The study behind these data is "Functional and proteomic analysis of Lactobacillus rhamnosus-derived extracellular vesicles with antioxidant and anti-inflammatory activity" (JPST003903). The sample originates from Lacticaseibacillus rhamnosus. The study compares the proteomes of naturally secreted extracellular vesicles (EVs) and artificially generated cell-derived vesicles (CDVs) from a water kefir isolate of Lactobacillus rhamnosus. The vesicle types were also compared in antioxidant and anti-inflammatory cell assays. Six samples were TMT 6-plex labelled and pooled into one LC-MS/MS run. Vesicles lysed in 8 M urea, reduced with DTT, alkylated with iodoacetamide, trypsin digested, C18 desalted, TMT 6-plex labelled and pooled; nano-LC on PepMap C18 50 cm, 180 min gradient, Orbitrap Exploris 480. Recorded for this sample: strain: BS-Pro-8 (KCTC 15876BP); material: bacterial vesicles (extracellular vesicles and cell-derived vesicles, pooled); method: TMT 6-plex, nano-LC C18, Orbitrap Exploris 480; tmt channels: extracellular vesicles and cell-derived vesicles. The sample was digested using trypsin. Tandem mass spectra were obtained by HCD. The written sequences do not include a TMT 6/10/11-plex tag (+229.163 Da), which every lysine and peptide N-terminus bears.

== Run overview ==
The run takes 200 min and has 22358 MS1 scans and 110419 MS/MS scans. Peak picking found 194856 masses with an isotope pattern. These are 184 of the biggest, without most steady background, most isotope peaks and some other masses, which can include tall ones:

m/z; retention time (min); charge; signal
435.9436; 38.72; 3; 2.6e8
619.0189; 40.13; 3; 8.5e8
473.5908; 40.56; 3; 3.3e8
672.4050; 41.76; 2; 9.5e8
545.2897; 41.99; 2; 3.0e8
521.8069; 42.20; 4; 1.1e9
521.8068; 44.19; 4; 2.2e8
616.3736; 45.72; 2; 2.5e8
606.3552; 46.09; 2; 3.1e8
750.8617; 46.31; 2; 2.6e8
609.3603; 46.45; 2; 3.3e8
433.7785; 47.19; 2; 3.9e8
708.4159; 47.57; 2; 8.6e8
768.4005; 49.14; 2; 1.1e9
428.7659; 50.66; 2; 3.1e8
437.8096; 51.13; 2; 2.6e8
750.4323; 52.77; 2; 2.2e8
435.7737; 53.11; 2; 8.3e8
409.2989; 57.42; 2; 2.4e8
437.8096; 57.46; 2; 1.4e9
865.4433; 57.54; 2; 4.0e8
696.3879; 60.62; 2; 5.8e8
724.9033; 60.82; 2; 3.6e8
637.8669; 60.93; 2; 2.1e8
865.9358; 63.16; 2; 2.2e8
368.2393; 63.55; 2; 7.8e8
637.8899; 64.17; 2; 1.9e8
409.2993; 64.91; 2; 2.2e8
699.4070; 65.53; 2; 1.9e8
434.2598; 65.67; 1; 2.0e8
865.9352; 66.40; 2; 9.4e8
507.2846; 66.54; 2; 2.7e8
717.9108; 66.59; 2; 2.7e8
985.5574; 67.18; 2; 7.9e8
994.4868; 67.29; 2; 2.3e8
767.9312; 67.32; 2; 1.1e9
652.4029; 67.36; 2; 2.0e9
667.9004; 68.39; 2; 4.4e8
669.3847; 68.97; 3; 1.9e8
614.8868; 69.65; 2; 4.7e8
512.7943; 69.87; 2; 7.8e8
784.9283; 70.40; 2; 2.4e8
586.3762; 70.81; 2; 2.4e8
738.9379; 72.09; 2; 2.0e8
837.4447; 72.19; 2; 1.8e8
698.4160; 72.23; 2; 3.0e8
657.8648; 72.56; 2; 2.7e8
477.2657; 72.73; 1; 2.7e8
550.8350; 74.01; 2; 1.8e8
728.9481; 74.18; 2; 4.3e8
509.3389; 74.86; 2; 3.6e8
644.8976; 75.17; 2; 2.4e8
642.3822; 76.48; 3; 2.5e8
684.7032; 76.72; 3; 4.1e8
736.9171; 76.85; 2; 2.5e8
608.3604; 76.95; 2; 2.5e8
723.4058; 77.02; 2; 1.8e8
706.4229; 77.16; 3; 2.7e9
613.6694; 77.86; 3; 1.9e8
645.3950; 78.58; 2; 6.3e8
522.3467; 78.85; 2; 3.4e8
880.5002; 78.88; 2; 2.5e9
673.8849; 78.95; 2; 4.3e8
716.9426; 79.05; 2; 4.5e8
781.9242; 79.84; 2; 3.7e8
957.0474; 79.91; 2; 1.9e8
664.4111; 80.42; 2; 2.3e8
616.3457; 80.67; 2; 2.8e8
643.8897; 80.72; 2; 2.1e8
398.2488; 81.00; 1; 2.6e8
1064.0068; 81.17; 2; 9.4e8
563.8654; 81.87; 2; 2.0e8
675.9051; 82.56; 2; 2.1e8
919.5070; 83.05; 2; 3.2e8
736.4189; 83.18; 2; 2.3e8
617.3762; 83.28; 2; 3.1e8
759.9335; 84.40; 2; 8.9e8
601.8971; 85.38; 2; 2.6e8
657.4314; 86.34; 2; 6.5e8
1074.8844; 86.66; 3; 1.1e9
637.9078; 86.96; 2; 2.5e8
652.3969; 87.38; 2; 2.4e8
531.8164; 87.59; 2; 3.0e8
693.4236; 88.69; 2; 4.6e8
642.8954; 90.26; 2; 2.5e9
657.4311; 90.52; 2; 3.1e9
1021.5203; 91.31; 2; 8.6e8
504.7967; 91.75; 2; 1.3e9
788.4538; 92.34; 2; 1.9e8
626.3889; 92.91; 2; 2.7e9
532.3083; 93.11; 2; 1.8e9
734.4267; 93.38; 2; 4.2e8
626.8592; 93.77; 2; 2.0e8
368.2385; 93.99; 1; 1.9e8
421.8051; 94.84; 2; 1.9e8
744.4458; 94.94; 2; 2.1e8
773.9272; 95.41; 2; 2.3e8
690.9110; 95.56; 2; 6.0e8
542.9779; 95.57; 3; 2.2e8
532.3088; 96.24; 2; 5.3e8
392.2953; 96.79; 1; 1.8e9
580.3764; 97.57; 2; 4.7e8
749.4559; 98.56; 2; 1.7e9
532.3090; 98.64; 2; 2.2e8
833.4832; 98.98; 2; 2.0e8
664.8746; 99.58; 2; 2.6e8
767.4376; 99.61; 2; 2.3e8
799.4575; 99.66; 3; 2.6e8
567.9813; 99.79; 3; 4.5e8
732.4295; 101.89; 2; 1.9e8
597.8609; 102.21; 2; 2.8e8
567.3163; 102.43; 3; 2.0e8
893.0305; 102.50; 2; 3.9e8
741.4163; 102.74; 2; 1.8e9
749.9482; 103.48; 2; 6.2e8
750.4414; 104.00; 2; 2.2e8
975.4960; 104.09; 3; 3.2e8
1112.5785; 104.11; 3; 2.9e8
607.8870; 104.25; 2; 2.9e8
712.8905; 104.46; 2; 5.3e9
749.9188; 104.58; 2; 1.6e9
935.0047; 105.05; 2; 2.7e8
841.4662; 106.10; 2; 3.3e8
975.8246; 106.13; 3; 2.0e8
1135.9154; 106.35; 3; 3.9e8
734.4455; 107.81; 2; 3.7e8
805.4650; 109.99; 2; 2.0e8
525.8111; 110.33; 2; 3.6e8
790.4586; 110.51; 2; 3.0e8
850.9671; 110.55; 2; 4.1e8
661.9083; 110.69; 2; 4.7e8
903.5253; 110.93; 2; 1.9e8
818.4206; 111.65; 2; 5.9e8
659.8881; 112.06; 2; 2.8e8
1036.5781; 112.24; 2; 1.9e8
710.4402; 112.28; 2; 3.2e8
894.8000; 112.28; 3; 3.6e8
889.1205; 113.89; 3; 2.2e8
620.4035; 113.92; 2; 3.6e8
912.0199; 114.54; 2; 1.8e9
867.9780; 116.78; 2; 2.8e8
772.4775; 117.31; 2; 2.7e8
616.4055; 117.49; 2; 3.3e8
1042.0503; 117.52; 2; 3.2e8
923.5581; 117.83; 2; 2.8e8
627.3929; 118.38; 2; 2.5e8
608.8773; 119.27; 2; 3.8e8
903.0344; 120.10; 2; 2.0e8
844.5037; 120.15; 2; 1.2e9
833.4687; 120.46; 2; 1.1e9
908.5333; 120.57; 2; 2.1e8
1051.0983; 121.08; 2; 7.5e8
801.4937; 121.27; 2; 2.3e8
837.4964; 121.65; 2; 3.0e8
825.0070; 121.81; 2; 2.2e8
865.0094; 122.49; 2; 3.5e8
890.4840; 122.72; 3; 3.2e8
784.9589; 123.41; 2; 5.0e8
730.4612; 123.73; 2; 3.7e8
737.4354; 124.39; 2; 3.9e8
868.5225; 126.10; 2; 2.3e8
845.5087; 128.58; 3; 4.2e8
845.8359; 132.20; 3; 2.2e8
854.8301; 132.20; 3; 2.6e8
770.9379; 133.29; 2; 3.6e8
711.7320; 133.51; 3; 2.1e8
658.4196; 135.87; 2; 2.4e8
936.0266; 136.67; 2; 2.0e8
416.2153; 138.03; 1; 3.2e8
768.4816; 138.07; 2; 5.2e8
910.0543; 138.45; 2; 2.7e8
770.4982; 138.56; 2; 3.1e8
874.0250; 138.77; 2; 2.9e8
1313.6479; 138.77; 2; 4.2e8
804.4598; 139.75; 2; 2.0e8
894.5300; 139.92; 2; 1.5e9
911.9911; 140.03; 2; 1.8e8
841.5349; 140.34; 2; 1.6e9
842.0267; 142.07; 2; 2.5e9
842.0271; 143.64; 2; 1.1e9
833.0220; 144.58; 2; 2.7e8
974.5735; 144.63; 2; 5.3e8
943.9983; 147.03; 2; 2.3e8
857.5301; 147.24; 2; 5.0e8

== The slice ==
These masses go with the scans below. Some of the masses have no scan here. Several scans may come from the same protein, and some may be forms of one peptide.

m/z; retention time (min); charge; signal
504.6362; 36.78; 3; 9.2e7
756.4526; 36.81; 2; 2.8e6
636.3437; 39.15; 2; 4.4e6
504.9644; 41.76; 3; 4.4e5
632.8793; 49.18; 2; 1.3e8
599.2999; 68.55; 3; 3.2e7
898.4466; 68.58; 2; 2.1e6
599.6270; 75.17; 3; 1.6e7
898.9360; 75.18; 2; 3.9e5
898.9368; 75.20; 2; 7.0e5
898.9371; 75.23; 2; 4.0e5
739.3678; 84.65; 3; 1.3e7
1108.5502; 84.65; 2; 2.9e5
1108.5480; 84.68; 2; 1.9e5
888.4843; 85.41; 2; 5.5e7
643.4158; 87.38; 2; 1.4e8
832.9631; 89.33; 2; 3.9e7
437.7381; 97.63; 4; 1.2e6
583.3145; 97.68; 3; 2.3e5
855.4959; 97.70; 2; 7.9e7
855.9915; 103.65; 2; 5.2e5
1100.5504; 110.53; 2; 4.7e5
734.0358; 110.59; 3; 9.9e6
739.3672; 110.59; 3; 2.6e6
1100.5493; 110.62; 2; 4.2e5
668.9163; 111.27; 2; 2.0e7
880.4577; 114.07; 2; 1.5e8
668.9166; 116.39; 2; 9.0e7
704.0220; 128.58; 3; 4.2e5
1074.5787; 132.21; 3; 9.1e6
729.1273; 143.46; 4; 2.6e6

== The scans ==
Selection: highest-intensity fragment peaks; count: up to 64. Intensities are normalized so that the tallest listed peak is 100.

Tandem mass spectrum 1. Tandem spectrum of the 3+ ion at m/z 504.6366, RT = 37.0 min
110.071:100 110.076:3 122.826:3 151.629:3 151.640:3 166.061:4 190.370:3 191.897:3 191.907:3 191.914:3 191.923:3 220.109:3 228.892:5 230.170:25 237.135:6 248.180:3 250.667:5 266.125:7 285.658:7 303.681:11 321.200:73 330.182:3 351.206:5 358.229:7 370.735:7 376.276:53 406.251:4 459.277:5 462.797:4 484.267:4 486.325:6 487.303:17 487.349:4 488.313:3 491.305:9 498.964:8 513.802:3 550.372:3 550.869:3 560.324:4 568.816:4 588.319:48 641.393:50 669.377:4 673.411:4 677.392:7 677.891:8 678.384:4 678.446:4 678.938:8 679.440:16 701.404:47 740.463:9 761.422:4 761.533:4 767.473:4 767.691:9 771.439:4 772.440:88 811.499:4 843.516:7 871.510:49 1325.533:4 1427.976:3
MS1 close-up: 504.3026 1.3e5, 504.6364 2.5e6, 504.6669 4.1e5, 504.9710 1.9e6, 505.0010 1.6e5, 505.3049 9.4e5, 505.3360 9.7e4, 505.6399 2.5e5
Proposed peptide: QTEIAVHQK
Reliability: almost certain
From: Aminopeptidase (BWR10_02515, A0AAX0K401)
Explained peaks: {"110.071": "H immonium", "230.170": "whole tag", "237.135": "internal VH", "266.125": "internal HQ", "321.200": "y3 2+", "358.229": "b1", "370.735": "y4 2+", "376.276": "y1", "406.251": "y5 2+", "459.277": "b2", "462.797": "y6 2+", "486.325": "y2-H2O", "487.303": "y2-NH3", "498.964": "parent-NH3 3+", "560.324": "a3", "568.816": "b8 2+", "588.319": "b3", "641.393": "y3", "673.411": "a4", "701.404": "b4", "740.463": "y4", "772.440": "b5", "811.499": "y5", "843.516": "a6", "871.510": "b6"}

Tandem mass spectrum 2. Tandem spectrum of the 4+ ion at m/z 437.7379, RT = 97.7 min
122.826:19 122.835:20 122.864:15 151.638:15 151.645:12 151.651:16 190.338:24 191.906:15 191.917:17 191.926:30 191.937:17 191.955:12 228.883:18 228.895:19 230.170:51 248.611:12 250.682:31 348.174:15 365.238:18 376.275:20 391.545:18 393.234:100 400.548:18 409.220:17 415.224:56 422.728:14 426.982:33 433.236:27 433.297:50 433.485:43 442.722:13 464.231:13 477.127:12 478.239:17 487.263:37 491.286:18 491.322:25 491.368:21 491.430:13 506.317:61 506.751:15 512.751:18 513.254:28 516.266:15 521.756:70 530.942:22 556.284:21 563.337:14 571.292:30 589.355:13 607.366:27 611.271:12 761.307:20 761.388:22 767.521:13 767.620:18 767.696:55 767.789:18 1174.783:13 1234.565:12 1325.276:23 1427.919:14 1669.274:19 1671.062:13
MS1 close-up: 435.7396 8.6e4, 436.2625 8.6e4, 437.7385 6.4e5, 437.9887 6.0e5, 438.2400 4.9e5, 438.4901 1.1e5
Proposed peptide: YLTVSAVQADGK with a calcium ion in place of two protons (+37.947 Da); the site is not settled
Reliability: highly likely
From: Aminopeptidase (BWR10_02515, A0AAX0K401)
Explained peaks: {"230.170": "whole tag", "365.238": "a1", "376.275": "y1", "393.234": "b1", "433.236": "parent-H2O 4+", "433.297": "y2", "433.485": "parent-NH3 4+", "442.722": "y6 2+", "478.239": "y7 2+", "506.317": "b2", "512.751": "y8-H2O 2+", "521.756": "y8 2+", "571.292": "y9 2+", "589.355": "b3-H2O", "607.366": "b3"}

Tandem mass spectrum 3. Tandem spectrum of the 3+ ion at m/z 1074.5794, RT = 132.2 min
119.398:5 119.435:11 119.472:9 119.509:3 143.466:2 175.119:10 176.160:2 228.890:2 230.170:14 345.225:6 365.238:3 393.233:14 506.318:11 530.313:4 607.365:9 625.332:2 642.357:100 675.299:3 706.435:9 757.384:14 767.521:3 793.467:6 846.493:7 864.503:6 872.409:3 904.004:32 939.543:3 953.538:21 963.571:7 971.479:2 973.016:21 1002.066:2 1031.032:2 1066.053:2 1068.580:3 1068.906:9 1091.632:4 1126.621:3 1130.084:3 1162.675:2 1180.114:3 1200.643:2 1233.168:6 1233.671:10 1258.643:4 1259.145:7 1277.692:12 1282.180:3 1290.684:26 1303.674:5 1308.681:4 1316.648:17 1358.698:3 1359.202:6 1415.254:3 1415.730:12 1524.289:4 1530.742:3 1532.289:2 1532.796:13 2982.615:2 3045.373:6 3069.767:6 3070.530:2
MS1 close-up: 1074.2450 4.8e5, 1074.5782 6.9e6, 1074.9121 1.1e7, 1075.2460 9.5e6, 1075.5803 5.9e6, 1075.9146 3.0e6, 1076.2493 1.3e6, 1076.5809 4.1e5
Compared with scan 2, the neutral mass is about 1473.79 Da heavier. Shared peaks include scan 2's b1, b2 and b3. Shifted by that mass, divided by the ion's charge: scan 2's y8 2+ to 1258.643 (y22 2+ here).
Proposed peptide: YLTVSAVQADGKDVPFTVDDPAEAVR
Reliability: almost certain
From: Aminopeptidase (BWR10_02515, A0AAX0K401)
Explained peaks: {"175.119": "y1", "230.170": "whole tag", "345.225": "y3", "365.238": "a1", "393.233": "b1", "506.318": "b2", "530.313": "internal DGK", "607.365": "b3", "625.332": "y6-NH3", "642.357": "y6", "675.299": "internal PFTVDD", "706.435": "b4", "757.384": "y7", "793.467": "b5", "846.493": "b12 2+", "864.503": "b6", "872.409": "y8", "904.004": "b13 2+", "953.538": "b14 2+", "963.571": "b7", "971.479": "y9", "973.016": "y16 2+", "1002.066": "b15 2+", "1066.053": "y18 2+", "1068.580": "parent-H2O 3+", "1068.906": "parent-NH3 3+", "1091.632": "b8", "1130.084": "y19 2+", "1162.675": "b9", "1233.168": "b19 2+", "1233.671": "b19 2+ M+1", "1258.643": "y22 2+", "1259.145": "y22 2+ M+1", "1277.692": "b10", "1282.180": "b20-NH3 2+", "1290.684": "b20 2+", "1316.648": "y12", "1358.698": "y24 2+", "1359.202": "y24 2+ M+1", "1415.254": "y25 2+", "1530.742": "y14"}

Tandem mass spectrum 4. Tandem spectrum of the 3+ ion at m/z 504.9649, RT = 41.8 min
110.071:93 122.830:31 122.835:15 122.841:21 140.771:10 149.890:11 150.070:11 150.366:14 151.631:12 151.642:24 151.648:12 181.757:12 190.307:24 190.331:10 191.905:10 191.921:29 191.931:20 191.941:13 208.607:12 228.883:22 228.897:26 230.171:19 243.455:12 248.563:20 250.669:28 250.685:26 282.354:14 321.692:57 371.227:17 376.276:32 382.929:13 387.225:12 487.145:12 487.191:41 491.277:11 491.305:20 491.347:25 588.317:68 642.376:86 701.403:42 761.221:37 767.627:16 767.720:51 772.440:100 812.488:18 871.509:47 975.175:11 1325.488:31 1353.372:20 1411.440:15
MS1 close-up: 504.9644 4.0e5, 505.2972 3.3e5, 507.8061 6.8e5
Relative to scan 1, the neutral mass is about 0.98 Da heavier. The peaks in common include scan 1's b3, b4, b5, b6 and y1. Moved by the same mass, divided by the ion's charge: scan 1's y3 to 642.376, y3 2+ to 321.692, y4 2+ to 371.227, y5 to 812.488.
Proposed peptide: QTEIAVHQ(+0.98)K
Reliability: highly likely
From: Aminopeptidase (BWR10_02515, A0AAX0K401)
Explained peaks: {"110.071": "H immonium", "230.171": "whole tag", "321.692": "y3 2+", "371.227": "y4 2+", "376.276": "y1", "588.317": "b3", "642.376": "y3", "701.403": "b4", "772.440": "b5", "812.488": "y5", "871.509": "b6"}

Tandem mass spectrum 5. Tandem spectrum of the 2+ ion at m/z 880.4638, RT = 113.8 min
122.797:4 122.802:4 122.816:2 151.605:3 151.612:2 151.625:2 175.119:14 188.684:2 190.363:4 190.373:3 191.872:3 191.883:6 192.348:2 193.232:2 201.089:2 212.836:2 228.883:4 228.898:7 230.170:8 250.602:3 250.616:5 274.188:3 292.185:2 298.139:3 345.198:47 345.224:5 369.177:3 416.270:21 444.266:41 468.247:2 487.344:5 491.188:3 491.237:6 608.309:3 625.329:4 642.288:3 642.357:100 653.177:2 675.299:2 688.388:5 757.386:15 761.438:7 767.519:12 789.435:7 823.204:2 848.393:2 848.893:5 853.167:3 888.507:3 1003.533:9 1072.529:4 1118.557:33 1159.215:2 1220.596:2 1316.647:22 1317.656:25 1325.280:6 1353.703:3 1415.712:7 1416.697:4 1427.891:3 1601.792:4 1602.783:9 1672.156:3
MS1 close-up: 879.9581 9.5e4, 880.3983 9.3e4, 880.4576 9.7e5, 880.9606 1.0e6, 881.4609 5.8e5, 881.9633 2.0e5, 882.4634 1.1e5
Compared with scan 3, the neutral mass is about 1461.80 Da lighter. The peaks in common include that scan's y1, y3, y6, y7 and y12.
Proposed peptide: DVPFTVDDPAEAVR
Reliability: highly likely
From: Aminopeptidase (BWR10_02515, A0AAX0K401)
Explained peaks: {"175.119": "y1", "201.089": "internal AE", "230.170": "whole tag", "274.188": "y2", "298.139": "internal PAE", "345.198": "b1", "345.224": "y3", "369.177": "internal PAEA", "416.270": "a2", "444.266": "b2", "468.247": "internal PAEAV", "625.329": "y6-NH3", "642.357": "y6", "675.299": "internal PFTVDD", "688.388": "b4", "757.386": "y7", "761.438": "a5", "789.435": "b5", "888.507": "b6", "1003.533": "b7", "1072.529": "y10", "1118.557": "b8", "1316.647": "y12", "1317.656": "y12 M+1"}

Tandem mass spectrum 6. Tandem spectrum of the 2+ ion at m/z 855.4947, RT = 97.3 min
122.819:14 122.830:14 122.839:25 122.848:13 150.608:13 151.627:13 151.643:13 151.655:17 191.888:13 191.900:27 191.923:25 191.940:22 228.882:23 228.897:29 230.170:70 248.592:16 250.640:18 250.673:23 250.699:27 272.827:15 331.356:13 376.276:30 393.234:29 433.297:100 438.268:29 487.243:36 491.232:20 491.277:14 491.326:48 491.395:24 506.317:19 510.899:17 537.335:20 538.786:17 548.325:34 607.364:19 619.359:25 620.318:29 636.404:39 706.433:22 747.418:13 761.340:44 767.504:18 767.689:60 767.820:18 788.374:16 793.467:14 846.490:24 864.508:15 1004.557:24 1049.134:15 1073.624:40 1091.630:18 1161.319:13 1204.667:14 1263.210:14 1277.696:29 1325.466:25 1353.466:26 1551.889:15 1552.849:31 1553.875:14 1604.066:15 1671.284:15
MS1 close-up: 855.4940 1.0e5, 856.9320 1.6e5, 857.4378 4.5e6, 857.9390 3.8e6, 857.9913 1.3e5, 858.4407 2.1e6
Compared with scan 2, the neutral mass is about 37.95 Da lighter. The peaks in common include scan 2's b1, b2, b3, y1 and y2.
Proposed peptide: YLTVSAVQADGK
Reliability: almost certain
From: Aminopeptidase (BWR10_02515, A0AAX0K401)
Explained peaks: {"230.170": "whole tag", "376.276": "y1", "393.234": "b1", "433.297": "y2", "506.317": "b2", "548.325": "y3", "607.364": "b3", "619.359": "y4", "706.433": "b4", "747.418": "y5", "793.467": "b5", "846.490": "y6", "864.508": "b6", "1004.557": "y8", "1073.624": "b8-H2O", "1091.630": "b8", "1204.667": "y10", "1277.696": "b10"}

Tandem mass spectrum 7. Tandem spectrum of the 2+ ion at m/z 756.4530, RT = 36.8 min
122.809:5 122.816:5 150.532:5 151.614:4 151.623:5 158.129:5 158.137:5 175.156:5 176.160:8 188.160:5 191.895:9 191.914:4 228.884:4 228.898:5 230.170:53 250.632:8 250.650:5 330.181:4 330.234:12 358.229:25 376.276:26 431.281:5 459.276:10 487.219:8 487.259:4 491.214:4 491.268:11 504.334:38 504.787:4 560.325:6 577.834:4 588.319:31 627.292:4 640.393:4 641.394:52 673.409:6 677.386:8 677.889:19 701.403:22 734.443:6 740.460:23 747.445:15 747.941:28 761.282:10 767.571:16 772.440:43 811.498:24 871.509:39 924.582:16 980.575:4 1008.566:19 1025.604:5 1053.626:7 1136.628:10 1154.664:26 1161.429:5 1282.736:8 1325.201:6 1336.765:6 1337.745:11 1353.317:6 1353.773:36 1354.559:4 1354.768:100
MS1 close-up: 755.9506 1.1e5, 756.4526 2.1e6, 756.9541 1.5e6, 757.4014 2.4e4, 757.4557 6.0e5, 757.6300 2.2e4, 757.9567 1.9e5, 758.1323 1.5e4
The same neutral mass as scan 1, at another charge and at about the same time. The peaks in common include scan 1's b3, b4, b5, b6, y1, y3, y4 and y5.
Proposed peptide: QTEIAVHQK
Reliability: almost certain
From: Aminopeptidase (BWR10_02515, A0AAX0K401)
Explained peaks: {"230.170": "whole tag", "330.234": "a1", "358.229": "b1", "376.276": "y1", "431.281": "a2", "459.276": "b2", "504.334": "y2", "504.787": "b7 2+", "560.325": "a3", "577.834": "y8 2+", "588.319": "b3", "641.394": "y3", "673.409": "a4", "701.403": "b4", "740.460": "y4", "747.445": "parent-H2O 2+", "747.941": "parent-NH3 2+", "772.440": "b5", "811.498": "y5", "871.509": "b6", "924.582": "y6", "980.575": "a7", "1008.566": "b7", "1053.626": "y7", "1136.628": "b8", "1154.664": "y8"}

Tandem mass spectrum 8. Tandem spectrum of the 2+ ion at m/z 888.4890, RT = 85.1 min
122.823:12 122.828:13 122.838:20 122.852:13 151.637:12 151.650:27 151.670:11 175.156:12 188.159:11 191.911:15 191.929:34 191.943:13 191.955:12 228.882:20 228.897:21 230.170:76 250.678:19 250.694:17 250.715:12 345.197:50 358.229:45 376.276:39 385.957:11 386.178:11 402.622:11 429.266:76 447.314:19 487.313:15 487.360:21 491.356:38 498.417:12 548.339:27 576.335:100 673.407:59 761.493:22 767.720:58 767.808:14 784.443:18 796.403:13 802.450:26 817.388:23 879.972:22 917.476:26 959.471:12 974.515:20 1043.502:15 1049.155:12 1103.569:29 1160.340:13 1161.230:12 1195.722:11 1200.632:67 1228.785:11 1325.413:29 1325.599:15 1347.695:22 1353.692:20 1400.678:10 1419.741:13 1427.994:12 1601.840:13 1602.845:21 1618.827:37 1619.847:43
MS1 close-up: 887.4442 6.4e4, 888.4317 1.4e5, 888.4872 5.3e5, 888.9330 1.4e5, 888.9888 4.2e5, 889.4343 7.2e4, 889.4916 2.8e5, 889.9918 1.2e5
Proposed peptide: QAFPSVDEPEAK
Reliability: almost certain
From: Aminopeptidase (BWR10_02515, A0AAX0K401)
Explained peaks: {"230.170": "whole tag", "358.229": "b1", "376.276": "y1", "429.266": "b2", "447.314": "y2", "548.339": "a3", "576.335": "b3", "673.407": "y4", "784.443": "y5-H2O", "802.450": "y5", "879.972": "parent-NH3 2+", "917.476": "y6", "974.515": "b7", "1347.695": "y10", "1400.678": "b11"}

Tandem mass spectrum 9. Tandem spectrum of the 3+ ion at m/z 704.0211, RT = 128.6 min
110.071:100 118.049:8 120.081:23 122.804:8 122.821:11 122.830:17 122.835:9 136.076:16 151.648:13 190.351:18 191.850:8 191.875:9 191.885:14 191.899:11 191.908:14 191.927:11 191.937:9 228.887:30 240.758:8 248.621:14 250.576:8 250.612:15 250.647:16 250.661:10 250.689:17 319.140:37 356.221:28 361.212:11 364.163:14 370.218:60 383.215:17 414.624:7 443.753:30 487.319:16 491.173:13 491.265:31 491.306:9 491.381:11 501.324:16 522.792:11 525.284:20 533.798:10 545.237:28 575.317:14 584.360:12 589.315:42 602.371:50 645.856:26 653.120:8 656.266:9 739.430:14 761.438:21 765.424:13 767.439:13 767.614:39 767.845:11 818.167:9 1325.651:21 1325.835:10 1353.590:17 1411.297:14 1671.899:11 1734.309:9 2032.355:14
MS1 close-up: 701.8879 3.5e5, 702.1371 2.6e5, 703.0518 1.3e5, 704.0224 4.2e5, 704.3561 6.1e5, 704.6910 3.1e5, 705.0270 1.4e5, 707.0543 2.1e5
Proposed peptide: TVATHFYQLFQPEHY
Reliability: highly likely
From: Aminopeptidase (BWR10_02515, A0AAX0K401)
Explained peaks: {"110.071": "H immonium", "120.081": "F immonium", "136.076": "Y immonium", "319.140": "y2", "361.212": "b5-H2O 2+", "364.163": "internal PEH", "370.218": "b5 2+", "443.753": "b6 2+", "501.324": "b3", "525.284": "b7 2+", "545.237": "y4", "584.360": "b4-H2O", "589.315": "b8 2+", "602.371": "b4", "645.856": "b9 2+", "656.266": "y5-NH3", "739.430": "b5"}

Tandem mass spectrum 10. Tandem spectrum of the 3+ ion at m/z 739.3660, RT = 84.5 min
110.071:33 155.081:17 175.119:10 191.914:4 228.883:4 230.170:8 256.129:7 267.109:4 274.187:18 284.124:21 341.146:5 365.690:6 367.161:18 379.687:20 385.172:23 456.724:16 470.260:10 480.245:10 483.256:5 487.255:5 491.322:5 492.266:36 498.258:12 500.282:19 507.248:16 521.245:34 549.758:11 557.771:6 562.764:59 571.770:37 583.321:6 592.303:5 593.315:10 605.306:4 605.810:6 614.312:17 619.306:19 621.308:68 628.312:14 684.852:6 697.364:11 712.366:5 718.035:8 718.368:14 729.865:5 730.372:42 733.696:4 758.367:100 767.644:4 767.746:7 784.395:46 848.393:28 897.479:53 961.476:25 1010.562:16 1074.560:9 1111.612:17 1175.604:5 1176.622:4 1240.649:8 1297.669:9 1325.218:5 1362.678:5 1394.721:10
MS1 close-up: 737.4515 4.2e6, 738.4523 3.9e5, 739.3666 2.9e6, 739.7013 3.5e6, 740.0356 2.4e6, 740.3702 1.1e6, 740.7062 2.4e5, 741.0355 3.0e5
Proposed peptide: FDEHPGETIISNM(+15.99)PEVR
Reliability: almost certain
From: Aminopeptidase (BWR10_02515, A0AAX0K401)
Explained peaks: {"110.071": "H immonium", "155.081": "internal PG", "175.119": "y1", "230.170": "whole tag", "267.109": "internal EH", "274.187": "y2", "284.124": "internal PGE", "379.687": "b4 2+", "385.172": "internal PGET", "456.724": "b6 2+", "483.256": "y4-NH3", "492.266": "b2", "498.258": "internal PGETI", "500.282": "y4", "521.245": "b7 2+", "562.764": "b8-H2O 2+", "571.770": "b8 2+", "583.321": "y5-CH4SO", "593.315": "a3", "619.306": "b9-H2O 2+", "621.308": "b3", "628.312": "b9 2+", "684.852": "b10 2+", "697.364": "y6-CH4SO", "718.035": "parent-CH4SO 3+", "718.368": "parent-CH4SO 3+ M+1", "729.865": "y13 2+", "730.372": "a4", "733.696": "parent-NH3 3+", "758.367": "b4", "784.395": "y7-CH4SO", "848.393": "y7", "897.479": "y8-CH4SO", "961.476": "y8", "1010.562": "y9-CH4SO", "1074.560": "y9", "1111.612": "y10-CH4SO", "1175.604": "y10", "1240.649": "y11-CH4SO", "1297.669": "y12-CH4SO", "1394.721": "y13-CH4SO"}

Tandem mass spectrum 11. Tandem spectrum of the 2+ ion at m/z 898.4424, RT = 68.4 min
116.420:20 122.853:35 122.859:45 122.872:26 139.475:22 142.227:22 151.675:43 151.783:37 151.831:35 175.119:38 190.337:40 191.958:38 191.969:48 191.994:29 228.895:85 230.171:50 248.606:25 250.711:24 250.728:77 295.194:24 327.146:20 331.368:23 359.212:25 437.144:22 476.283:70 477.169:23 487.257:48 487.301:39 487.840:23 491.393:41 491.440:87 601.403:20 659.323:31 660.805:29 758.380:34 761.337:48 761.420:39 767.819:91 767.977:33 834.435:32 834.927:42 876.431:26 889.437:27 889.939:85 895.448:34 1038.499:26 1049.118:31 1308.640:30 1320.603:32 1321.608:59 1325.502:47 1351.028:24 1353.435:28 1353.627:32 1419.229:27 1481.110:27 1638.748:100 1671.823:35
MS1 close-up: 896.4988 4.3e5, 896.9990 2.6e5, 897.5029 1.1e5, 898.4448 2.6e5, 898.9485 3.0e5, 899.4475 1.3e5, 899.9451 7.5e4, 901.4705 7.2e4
Proposed peptide: EENGVHYFDTTVR
Reliability: almost certain
From: Aminopeptidase (BWR10_02515, A0AAX0K401)
Explained peaks: {"175.119": "y1", "230.171": "whole tag", "359.212": "b1", "476.283": "y4", "659.323": "b4", "660.805": "b9 2+", "758.380": "b5", "889.437": "parent-H2O 2+", "889.939": "parent-NH3 2+", "895.448": "b6", "1038.499": "y8", "1308.640": "y11", "1320.603": "b9"}

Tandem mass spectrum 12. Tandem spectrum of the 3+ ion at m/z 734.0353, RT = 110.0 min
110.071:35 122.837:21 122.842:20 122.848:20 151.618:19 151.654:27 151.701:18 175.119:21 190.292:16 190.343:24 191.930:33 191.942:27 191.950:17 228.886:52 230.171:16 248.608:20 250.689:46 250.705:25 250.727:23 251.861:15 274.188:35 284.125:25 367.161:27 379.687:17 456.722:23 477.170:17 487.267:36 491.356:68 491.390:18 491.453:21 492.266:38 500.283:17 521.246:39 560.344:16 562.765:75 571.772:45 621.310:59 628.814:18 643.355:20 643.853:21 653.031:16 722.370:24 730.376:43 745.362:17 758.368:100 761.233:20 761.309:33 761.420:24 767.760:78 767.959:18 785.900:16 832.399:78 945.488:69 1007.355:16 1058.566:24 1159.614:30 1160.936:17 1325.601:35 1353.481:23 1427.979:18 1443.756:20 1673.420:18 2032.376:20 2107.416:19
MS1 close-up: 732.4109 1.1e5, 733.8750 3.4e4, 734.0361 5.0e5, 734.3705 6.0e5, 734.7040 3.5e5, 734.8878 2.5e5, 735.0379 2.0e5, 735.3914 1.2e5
Relative to scan 10, this peptide measures about 15.99 Da lighter. Shared peaks include scan 10's b4, b4 2+, b6 2+, b7 2+, b8 2+, y1, y2 and y4. Shifted by that mass: that scan's y7 to 832.399, y8 to 945.488, y9 to 1058.566, y10 to 1159.614.
Proposed peptide: FDEHPGETIISNMPEVR
Reliability: almost certain
From: Aminopeptidase (BWR10_02515, A0AAX0K401)
Explained peaks: {"110.071": "H immonium", "175.119": "y1", "230.171": "whole tag", "274.188": "y2", "284.125": "internal PGE", "379.687": "b4 2+", "456.722": "b6 2+", "492.266": "b2", "500.283": "y4", "521.246": "b7 2+", "562.765": "b8-H2O 2+", "571.772": "b8 2+", "621.310": "b3", "730.376": "a4", "745.362": "y6", "758.368": "b4", "832.399": "y7", "945.488": "y8", "1058.566": "y9", "1159.614": "y10"}

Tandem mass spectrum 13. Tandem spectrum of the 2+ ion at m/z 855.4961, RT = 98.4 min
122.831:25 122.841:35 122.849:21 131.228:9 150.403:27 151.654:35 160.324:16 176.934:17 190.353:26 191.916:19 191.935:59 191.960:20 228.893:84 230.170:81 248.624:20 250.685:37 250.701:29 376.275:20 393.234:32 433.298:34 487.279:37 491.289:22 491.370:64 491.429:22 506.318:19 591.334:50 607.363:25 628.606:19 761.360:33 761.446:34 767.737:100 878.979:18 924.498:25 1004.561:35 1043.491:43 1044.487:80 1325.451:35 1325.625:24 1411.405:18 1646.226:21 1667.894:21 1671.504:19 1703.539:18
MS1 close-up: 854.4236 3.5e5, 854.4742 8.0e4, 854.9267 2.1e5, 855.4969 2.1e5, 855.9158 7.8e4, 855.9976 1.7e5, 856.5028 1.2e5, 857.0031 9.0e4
The same precursor as scan 6. Shared peaks include that scan's b1, b2, b3, y1, y2 and y8.
Proposed peptide: YLTVSAVQADGK
Reliability: highly likely
From: Aminopeptidase (BWR10_02515, A0AAX0K401)
Explained peaks: {"230.170": "whole tag", "376.275": "y1", "393.234": "b1", "433.298": "y2", "506.318": "b2", "607.363": "b3", "1004.561": "y8"}

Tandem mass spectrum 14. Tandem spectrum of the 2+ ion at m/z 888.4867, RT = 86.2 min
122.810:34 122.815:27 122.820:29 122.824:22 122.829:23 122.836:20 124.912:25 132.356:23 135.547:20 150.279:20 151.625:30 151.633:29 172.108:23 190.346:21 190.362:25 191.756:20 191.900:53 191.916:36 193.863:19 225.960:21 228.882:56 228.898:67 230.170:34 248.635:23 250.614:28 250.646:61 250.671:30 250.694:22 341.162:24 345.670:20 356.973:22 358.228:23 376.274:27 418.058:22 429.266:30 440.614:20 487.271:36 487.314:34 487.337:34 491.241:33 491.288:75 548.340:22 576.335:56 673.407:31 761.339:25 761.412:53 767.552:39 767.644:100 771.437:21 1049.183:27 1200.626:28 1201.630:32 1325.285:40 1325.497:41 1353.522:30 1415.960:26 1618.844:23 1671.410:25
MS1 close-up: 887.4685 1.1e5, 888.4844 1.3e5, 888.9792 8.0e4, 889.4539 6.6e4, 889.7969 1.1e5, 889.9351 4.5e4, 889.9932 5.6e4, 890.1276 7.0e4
Same precursor as scan 8. Recurring here: that scan's b1, b2, b3, y1 and y4.
Proposed peptide: QAFPSVDEPEAK
Reliability: highly likely
From: Aminopeptidase (BWR10_02515, A0AAX0K401)
Explained peaks: {"230.170": "whole tag", "358.228": "b1", "376.274": "y1", "429.266": "b2", "548.340": "a3", "576.335": "b3", "673.407": "y4"}

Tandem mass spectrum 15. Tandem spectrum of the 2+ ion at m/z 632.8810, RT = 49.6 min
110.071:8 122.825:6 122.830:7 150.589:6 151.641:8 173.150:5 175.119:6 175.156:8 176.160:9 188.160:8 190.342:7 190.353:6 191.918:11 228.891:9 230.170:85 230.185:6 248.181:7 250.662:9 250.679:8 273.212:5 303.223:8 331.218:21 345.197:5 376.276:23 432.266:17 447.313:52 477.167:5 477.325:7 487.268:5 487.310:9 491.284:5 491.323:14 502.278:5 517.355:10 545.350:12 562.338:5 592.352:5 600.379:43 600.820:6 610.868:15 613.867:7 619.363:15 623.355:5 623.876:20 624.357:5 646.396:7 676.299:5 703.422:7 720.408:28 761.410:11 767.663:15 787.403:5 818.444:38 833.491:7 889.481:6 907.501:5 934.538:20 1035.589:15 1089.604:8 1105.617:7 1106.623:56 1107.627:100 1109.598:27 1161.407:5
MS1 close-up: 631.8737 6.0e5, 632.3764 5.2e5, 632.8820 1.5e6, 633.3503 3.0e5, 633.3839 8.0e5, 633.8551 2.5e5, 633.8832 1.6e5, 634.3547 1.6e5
Proposed peptide: TTITGDAK
Reliability: almost certain
From: Aminopeptidase (BWR10_02515, A0AAX0K401)
Explained peaks: {"230.170": "whole tag", "303.223": "a1", "331.218": "b1", "376.276": "y1", "432.266": "b2", "447.313": "y2", "517.355": "a3", "545.350": "b3", "562.338": "y3", "619.363": "y4", "623.876": "parent-H2O 2+", "646.396": "b4", "703.422": "b5", "720.408": "y5", "818.444": "b6", "833.491": "y6", "889.481": "b7", "934.538": "y7"}

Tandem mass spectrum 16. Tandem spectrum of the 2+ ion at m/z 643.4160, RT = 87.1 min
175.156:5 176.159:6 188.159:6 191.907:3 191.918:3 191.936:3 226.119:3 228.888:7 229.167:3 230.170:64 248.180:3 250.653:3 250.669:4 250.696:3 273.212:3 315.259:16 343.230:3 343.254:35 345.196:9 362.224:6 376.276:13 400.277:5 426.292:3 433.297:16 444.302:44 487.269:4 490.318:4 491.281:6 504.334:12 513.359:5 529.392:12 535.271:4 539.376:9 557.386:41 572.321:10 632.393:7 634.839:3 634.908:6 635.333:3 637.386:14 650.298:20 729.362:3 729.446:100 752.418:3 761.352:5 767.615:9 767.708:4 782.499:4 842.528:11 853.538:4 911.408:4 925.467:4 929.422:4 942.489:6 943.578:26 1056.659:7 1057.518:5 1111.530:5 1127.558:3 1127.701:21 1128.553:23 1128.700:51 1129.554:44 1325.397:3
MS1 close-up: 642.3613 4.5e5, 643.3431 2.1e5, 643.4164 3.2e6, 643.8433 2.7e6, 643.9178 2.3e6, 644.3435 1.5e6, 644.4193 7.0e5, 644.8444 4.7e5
Proposed peptide: ITLPQAGK
Reliability: almost certain
From: Aminopeptidase (BWR10_02515, A0AAX0K401)
Explained peaks: {"226.119": "internal PQ", "230.170": "whole tag", "315.259": "a1", "343.254": "b1", "376.276": "y1", "426.292": "b2-H2O", "433.297": "y2", "444.302": "b2", "504.334": "y3", "529.392": "a3", "539.376": "b3-H2O", "557.386": "b3", "632.393": "y4", "634.908": "parent-NH3 2+", "729.446": "y5", "782.499": "b5", "842.528": "y6", "853.538": "b6", "943.578": "y7"}

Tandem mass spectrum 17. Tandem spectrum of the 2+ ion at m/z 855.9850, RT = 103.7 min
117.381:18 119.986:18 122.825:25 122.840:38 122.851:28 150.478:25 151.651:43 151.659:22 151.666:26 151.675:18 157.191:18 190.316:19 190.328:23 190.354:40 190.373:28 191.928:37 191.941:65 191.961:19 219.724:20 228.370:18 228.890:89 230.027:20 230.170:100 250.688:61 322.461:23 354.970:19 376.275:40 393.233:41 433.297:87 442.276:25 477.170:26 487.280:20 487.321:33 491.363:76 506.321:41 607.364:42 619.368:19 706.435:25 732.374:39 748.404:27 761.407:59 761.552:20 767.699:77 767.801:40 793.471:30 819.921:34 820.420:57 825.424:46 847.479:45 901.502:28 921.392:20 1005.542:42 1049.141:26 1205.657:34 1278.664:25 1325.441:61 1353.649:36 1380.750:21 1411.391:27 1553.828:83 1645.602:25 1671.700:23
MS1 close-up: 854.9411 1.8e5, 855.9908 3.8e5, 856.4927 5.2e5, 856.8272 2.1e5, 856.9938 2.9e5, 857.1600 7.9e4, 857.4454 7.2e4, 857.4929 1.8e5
Compared with scan 13, this peptide measures about 0.98 Da heavier. Recurring here: that scan's b1, b2, b3, y1 and y2. Moved by the same mass: scan 13's y8 to 1005.542.
Proposed peptide: YLTVSAVQ(+0.98)ADGK
Reliability: almost certain
From: Aminopeptidase (BWR10_02515, A0AAX0K401)
Explained peaks: {"230.170": "whole tag", "376.275": "y1", "393.233": "b1", "433.297": "y2", "506.321": "b2", "607.364": "b3", "619.368": "y4", "706.435": "b4", "748.404": "y5", "793.471": "b5", "847.479": "y6", "1005.542": "y8", "1205.657": "y10", "1278.664": "b10"}

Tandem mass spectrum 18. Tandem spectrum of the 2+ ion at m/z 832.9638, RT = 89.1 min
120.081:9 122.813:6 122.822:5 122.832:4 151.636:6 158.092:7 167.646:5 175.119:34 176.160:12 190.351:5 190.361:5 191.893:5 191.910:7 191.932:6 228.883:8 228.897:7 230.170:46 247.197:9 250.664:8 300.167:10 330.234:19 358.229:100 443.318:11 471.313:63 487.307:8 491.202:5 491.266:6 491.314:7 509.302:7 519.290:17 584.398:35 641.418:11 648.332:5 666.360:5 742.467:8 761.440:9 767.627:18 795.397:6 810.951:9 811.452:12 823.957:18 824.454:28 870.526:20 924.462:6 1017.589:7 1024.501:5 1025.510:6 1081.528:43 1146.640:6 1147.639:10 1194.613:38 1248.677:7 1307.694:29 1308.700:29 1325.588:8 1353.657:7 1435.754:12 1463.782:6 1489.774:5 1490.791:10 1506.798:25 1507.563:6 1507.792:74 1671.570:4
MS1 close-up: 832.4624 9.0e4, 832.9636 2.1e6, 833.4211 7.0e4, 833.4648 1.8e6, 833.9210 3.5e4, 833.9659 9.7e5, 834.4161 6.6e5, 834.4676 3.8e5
Proposed peptide: QIIGTQFETTAAR
Reliability: almost certain
From: Aminopeptidase (BWR10_02515, A0AAX0K401)
Explained peaks: {"120.081": "F immonium", "158.092": "y1-NH3", "175.119": "y1", "230.170": "whole tag", "300.167": "y3-NH3", "330.234": "a1", "358.229": "b1", "443.318": "a2", "471.313": "b2", "519.290": "y5", "584.398": "b3", "641.418": "b4", "648.332": "y6", "742.467": "b5", "795.397": "y7", "823.957": "parent-H2O 2+", "824.454": "parent-NH3 2+", "870.526": "b6", "1017.589": "b7", "1024.501": "y9", "1025.510": "y9 M+1", "1081.528": "y10", "1146.640": "b8", "1194.613": "y11", "1307.694": "y12", "1308.700": "y12 M+1"}

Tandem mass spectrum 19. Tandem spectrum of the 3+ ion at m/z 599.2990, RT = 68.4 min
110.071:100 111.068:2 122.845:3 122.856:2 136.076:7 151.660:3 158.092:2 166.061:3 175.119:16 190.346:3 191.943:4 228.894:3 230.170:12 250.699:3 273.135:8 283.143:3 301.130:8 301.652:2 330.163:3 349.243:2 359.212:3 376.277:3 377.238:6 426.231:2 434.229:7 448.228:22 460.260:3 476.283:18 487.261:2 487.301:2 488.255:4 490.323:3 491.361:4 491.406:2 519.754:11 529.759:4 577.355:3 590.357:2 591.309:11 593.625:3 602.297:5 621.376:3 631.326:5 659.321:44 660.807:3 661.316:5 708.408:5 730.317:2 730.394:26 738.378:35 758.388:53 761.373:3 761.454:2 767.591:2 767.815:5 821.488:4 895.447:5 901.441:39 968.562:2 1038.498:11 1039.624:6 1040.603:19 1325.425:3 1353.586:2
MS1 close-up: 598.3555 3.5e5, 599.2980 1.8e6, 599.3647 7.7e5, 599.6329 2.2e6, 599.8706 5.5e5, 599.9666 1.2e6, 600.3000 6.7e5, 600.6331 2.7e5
Same neutral mass as scan 11, in a different charge state and at about the same time. Shared peaks include scan 11's b1, b4, b5, b6, b9 2+, y1, y4 and y8.
Proposed peptide: EENGVHYFDTTVR
Reliability: almost certain
From: Aminopeptidase (BWR10_02515, A0AAX0K401)
Explained peaks: {"110.071": "H immonium", "136.076": "Y immonium", "158.092": "y1-NH3", "175.119": "y1", "230.170": "whole tag", "273.135": "internal HY-CO", "301.130": "internal HY", "359.212": "b1", "448.228": "b6 2+", "460.260": "a2", "476.283": "y4", "488.255": "b2", "519.754": "y8 2+", "529.759": "b7 2+", "591.309": "y5", "593.625": "parent-NH3 3+", "602.297": "b3", "631.326": "a4", "659.321": "b4", "660.807": "b9 2+", "730.394": "a5", "738.378": "y6", "758.388": "b5", "895.447": "b6", "901.441": "y7", "1038.498": "y8"}

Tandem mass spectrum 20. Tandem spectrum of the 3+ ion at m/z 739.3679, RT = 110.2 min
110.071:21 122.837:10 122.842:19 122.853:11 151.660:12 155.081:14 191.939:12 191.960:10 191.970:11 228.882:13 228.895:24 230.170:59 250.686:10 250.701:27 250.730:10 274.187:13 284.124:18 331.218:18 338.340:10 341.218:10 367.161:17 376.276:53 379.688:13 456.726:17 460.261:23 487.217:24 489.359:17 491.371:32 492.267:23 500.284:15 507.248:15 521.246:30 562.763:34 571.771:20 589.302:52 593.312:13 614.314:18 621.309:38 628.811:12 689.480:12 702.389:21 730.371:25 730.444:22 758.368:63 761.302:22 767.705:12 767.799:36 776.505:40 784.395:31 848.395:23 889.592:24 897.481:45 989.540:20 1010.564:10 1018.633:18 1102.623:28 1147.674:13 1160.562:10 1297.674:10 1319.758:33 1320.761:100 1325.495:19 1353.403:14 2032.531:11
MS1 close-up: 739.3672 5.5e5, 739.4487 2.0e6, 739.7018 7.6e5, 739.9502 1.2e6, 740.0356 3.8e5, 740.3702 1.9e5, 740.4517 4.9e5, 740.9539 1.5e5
The same precursor as scan 10, but 26 min later. The peaks in common include scan 10's b4, b4 2+, b6 2+, b7 2+, b8 2+, y2, y4 and y7.
Proposed peptide: FDEHPGETIISNM(+15.99)PEVR
Reliability: almost certain
From: Aminopeptidase (BWR10_02515, A0AAX0K401)
Explained peaks: {"110.071": "H immonium", "230.170": "whole tag", "274.187": "y2", "284.124": "internal PGE", "379.688": "b4 2+", "456.726": "b6 2+", "492.267": "b2", "500.284": "y4", "521.246": "b7 2+", "562.763": "b8-H2O 2+", "571.771": "b8 2+", "593.312": "a3", "621.309": "b3", "730.371": "a4", "758.368": "b4", "784.395": "y7-CH4SO", "848.395": "y7", "897.481": "y8-CH4SO", "1010.564": "y9-CH4SO", "1297.674": "y12-CH4SO"}

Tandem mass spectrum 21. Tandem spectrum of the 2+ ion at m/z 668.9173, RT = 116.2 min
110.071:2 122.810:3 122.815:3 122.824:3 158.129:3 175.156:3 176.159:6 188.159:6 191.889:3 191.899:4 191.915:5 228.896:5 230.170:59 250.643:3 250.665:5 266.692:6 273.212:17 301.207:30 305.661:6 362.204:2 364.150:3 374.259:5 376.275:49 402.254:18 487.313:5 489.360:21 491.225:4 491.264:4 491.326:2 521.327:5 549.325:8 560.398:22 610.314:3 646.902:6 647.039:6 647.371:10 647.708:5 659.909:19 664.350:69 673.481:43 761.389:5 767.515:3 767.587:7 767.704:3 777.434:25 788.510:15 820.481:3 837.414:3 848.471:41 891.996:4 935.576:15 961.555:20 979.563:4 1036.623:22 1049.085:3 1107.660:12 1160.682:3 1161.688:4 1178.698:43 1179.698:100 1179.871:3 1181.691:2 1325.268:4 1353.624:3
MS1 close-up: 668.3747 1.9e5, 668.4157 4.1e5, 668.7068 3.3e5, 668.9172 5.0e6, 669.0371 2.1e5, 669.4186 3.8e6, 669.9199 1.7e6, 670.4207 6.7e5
Proposed peptide: ATFDLAIK
Reliability: almost certain
From: Aminopeptidase (BWR10_02515, A0AAX0K401)
Explained peaks: {"230.170": "whole tag", "273.212": "a1", "301.207": "b1", "364.150": "internal TFD", "374.259": "a2", "376.275": "y1", "402.254": "b2", "489.360": "y2", "521.327": "a3", "549.325": "b3", "560.398": "y3", "659.909": "parent-H2O 2+", "664.350": "b4", "673.481": "y4", "777.434": "b5", "788.510": "y5", "820.481": "a6", "848.471": "b6", "935.576": "y6", "961.555": "b7", "1036.623": "y7"}

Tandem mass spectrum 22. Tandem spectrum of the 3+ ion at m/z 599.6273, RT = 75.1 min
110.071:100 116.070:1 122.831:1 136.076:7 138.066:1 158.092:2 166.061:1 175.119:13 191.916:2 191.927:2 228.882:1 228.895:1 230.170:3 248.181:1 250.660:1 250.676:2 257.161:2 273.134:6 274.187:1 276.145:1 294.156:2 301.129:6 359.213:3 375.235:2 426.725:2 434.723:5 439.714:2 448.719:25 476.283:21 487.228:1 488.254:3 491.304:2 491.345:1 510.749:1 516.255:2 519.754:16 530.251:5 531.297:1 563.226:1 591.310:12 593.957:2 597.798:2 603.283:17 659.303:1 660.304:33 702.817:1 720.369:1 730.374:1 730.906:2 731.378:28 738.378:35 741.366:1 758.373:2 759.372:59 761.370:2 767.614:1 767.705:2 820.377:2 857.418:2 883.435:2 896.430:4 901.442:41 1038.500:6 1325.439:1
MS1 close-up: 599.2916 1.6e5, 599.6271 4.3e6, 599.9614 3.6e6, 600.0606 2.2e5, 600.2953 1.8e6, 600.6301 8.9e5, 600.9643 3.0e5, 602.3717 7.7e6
Against scan 19, the neutral mass is about 0.98 Da heavier. Recurring here: scan 19's b2, y1, y4, y5, y6, y7, y8 and y8 2+. Shifted by that mass, divided by the ion's charge: that scan's b3 to 603.283, b4 to 660.304, b5 to 759.372, b6 to 896.430, b6 2+ to 448.719.
Proposed peptide: EEN(+0.98)GVHYFDTTVR
Reliability: almost certain
From: Aminopeptidase (BWR10_02515, A0AAX0K401)
Explained peaks: {"110.071": "H immonium", "136.076": "Y immonium", "158.092": "y1-NH3", "175.119": "y1", "230.170": "whole tag", "257.161": "y2-NH3", "273.134": "internal HY-CO", "274.187": "y2", "294.156": "internal GVH", "301.129": "internal HY", "359.213": "b1", "375.235": "y3", "439.714": "b6-H2O 2+", "448.719": "b6 2+", "476.283": "y4", "488.254": "b2", "510.749": "y8-H2O 2+", "519.754": "y8 2+", "530.251": "b7 2+", "563.226": "internal HYFD", "591.310": "y5", "593.957": "parent-NH3 3+", "597.798": "y10 2+", "603.283": "b3", "660.304": "b4", "702.817": "b10-H2O 2+", "720.369": "y6-H2O", "731.378": "a5", "738.378": "y6", "741.366": "b5-H2O", "759.372": "b5", "883.435": "y7-H2O", "896.430": "b6", "901.442": "y7", "1038.500": "y8"}

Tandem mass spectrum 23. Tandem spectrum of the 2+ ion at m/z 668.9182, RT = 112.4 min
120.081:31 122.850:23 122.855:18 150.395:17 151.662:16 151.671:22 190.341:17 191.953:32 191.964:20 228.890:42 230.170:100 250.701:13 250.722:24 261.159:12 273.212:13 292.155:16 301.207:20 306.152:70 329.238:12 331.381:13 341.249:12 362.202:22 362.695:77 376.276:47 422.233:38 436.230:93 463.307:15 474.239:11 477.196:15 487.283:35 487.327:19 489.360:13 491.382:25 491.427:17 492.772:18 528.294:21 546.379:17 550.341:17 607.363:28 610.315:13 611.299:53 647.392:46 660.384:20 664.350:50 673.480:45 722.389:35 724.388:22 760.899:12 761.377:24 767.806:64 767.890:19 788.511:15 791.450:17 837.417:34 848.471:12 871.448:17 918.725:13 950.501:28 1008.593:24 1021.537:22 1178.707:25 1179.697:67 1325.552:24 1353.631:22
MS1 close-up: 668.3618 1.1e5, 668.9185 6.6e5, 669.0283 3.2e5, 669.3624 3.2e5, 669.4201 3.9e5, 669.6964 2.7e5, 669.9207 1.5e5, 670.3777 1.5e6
The same precursor as scan 21, but 4 min earlier. Recurring here: that scan's b1, b4, b6, y1, y2, y4 and y5.
Proposed peptide: ATFDLAIK
Reliability: highly likely
From: Aminopeptidase (BWR10_02515, A0AAX0K401)
Explained peaks: {"120.081": "F immonium", "230.170": "whole tag", "273.212": "a1", "301.207": "b1", "376.276": "y1", "489.360": "y2", "664.350": "b4", "673.480": "y4", "788.511": "y5", "848.471": "b6"}

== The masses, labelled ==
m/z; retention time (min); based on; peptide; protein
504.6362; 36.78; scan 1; QTEIAVHQK; Aminopeptidase (A0AAX0K401)
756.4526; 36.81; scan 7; QTEIAVHQK; Aminopeptidase (A0AAX0K401)
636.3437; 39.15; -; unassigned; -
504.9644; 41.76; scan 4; QTEIAVHQ(+0.98)K; Aminopeptidase (A0AAX0K401)
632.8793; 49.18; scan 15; TTITGDAK; Aminopeptidase (A0AAX0K401)
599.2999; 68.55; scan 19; EENGVHYFDTTVR; Aminopeptidase (A0AAX0K401)
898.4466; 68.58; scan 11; EENGVHYFDTTVR; Aminopeptidase (A0AAX0K401)
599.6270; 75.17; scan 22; EEN(+0.98)GVHYFDTTVR; Aminopeptidase (A0AAX0K401)
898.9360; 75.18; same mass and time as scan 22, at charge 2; EEN(+0.98)GVHYFDTTVR; Aminopeptidase (A0AAX0K401)
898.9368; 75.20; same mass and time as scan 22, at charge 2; EEN(+0.98)GVHYFDTTVR; Aminopeptidase (A0AAX0K401)
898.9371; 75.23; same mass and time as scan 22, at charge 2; EEN(+0.98)GVHYFDTTVR; Aminopeptidase (A0AAX0K401)
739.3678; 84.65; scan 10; FDEHPGETIISNM(+15.99)PEVR; Aminopeptidase (A0AAX0K401)
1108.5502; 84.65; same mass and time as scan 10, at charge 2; FDEHPGETIISNM(+15.99)PEVR; Aminopeptidase (A0AAX0K401)
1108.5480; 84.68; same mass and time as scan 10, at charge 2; FDEHPGETIISNM(+15.99)PEVR; Aminopeptidase (A0AAX0K401)
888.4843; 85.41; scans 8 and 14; QAFPSVDEPEAK; Aminopeptidase (A0AAX0K401)
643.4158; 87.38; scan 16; ITLPQAGK; Aminopeptidase (A0AAX0K401)
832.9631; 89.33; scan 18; QIIGTQFETTAAR; Aminopeptidase (A0AAX0K401)
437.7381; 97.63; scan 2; YLTVSAVQADGK with a calcium ion in place of two protons (+37.947 Da) (unlocalised); Aminopeptidase (A0AAX0K401)
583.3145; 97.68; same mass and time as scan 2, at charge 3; YLTVSAVQADGK and a calcium ion in place of two protons (+37.947 Da), position not fixed by the fragments; Aminopeptidase (A0AAX0K401)
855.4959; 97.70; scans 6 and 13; YLTVSAVQADGK; Aminopeptidase (A0AAX0K401)
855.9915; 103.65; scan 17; YLTVSAVQ(+0.98)ADGK; Aminopeptidase (A0AAX0K401)
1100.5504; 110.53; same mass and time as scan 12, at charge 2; FDEHPGETIISNMPEVR; Aminopeptidase (A0AAX0K401)
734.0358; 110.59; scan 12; FDEHPGETIISNMPEVR; Aminopeptidase (A0AAX0K401)
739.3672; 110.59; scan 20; FDEHPGETIISNM(+15.99)PEVR; Aminopeptidase (A0AAX0K401)
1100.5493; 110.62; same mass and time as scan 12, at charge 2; FDEHPGETIISNMPEVR; Aminopeptidase (A0AAX0K401)
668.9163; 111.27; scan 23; ATFDLAIK; Aminopeptidase (A0AAX0K401)
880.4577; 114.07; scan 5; DVPFTVDDPAEAVR; Aminopeptidase (A0AAX0K401)
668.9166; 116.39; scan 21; ATFDLAIK; Aminopeptidase (A0AAX0K401)
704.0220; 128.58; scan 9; TVATHFYQLFQPEHY; Aminopeptidase (A0AAX0K401)
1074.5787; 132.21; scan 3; YLTVSAVQADGKDVPFTVDDPAEAVR; Aminopeptidase (A0AAX0K401)
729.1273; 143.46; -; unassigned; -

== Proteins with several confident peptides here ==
- Scans 1, 2, 3, 4, 5, 6, 7, 8, 9, 10, 11, 12, 13, 14, 15, 16, 17, 18, 19, 20, 21, 22 and 23: 12 peptides of Aminopeptidase (BWR10_02515, A0AAX0K401). These scans cover residues 2-16, 33-83 and 114-176 of its 844 residues.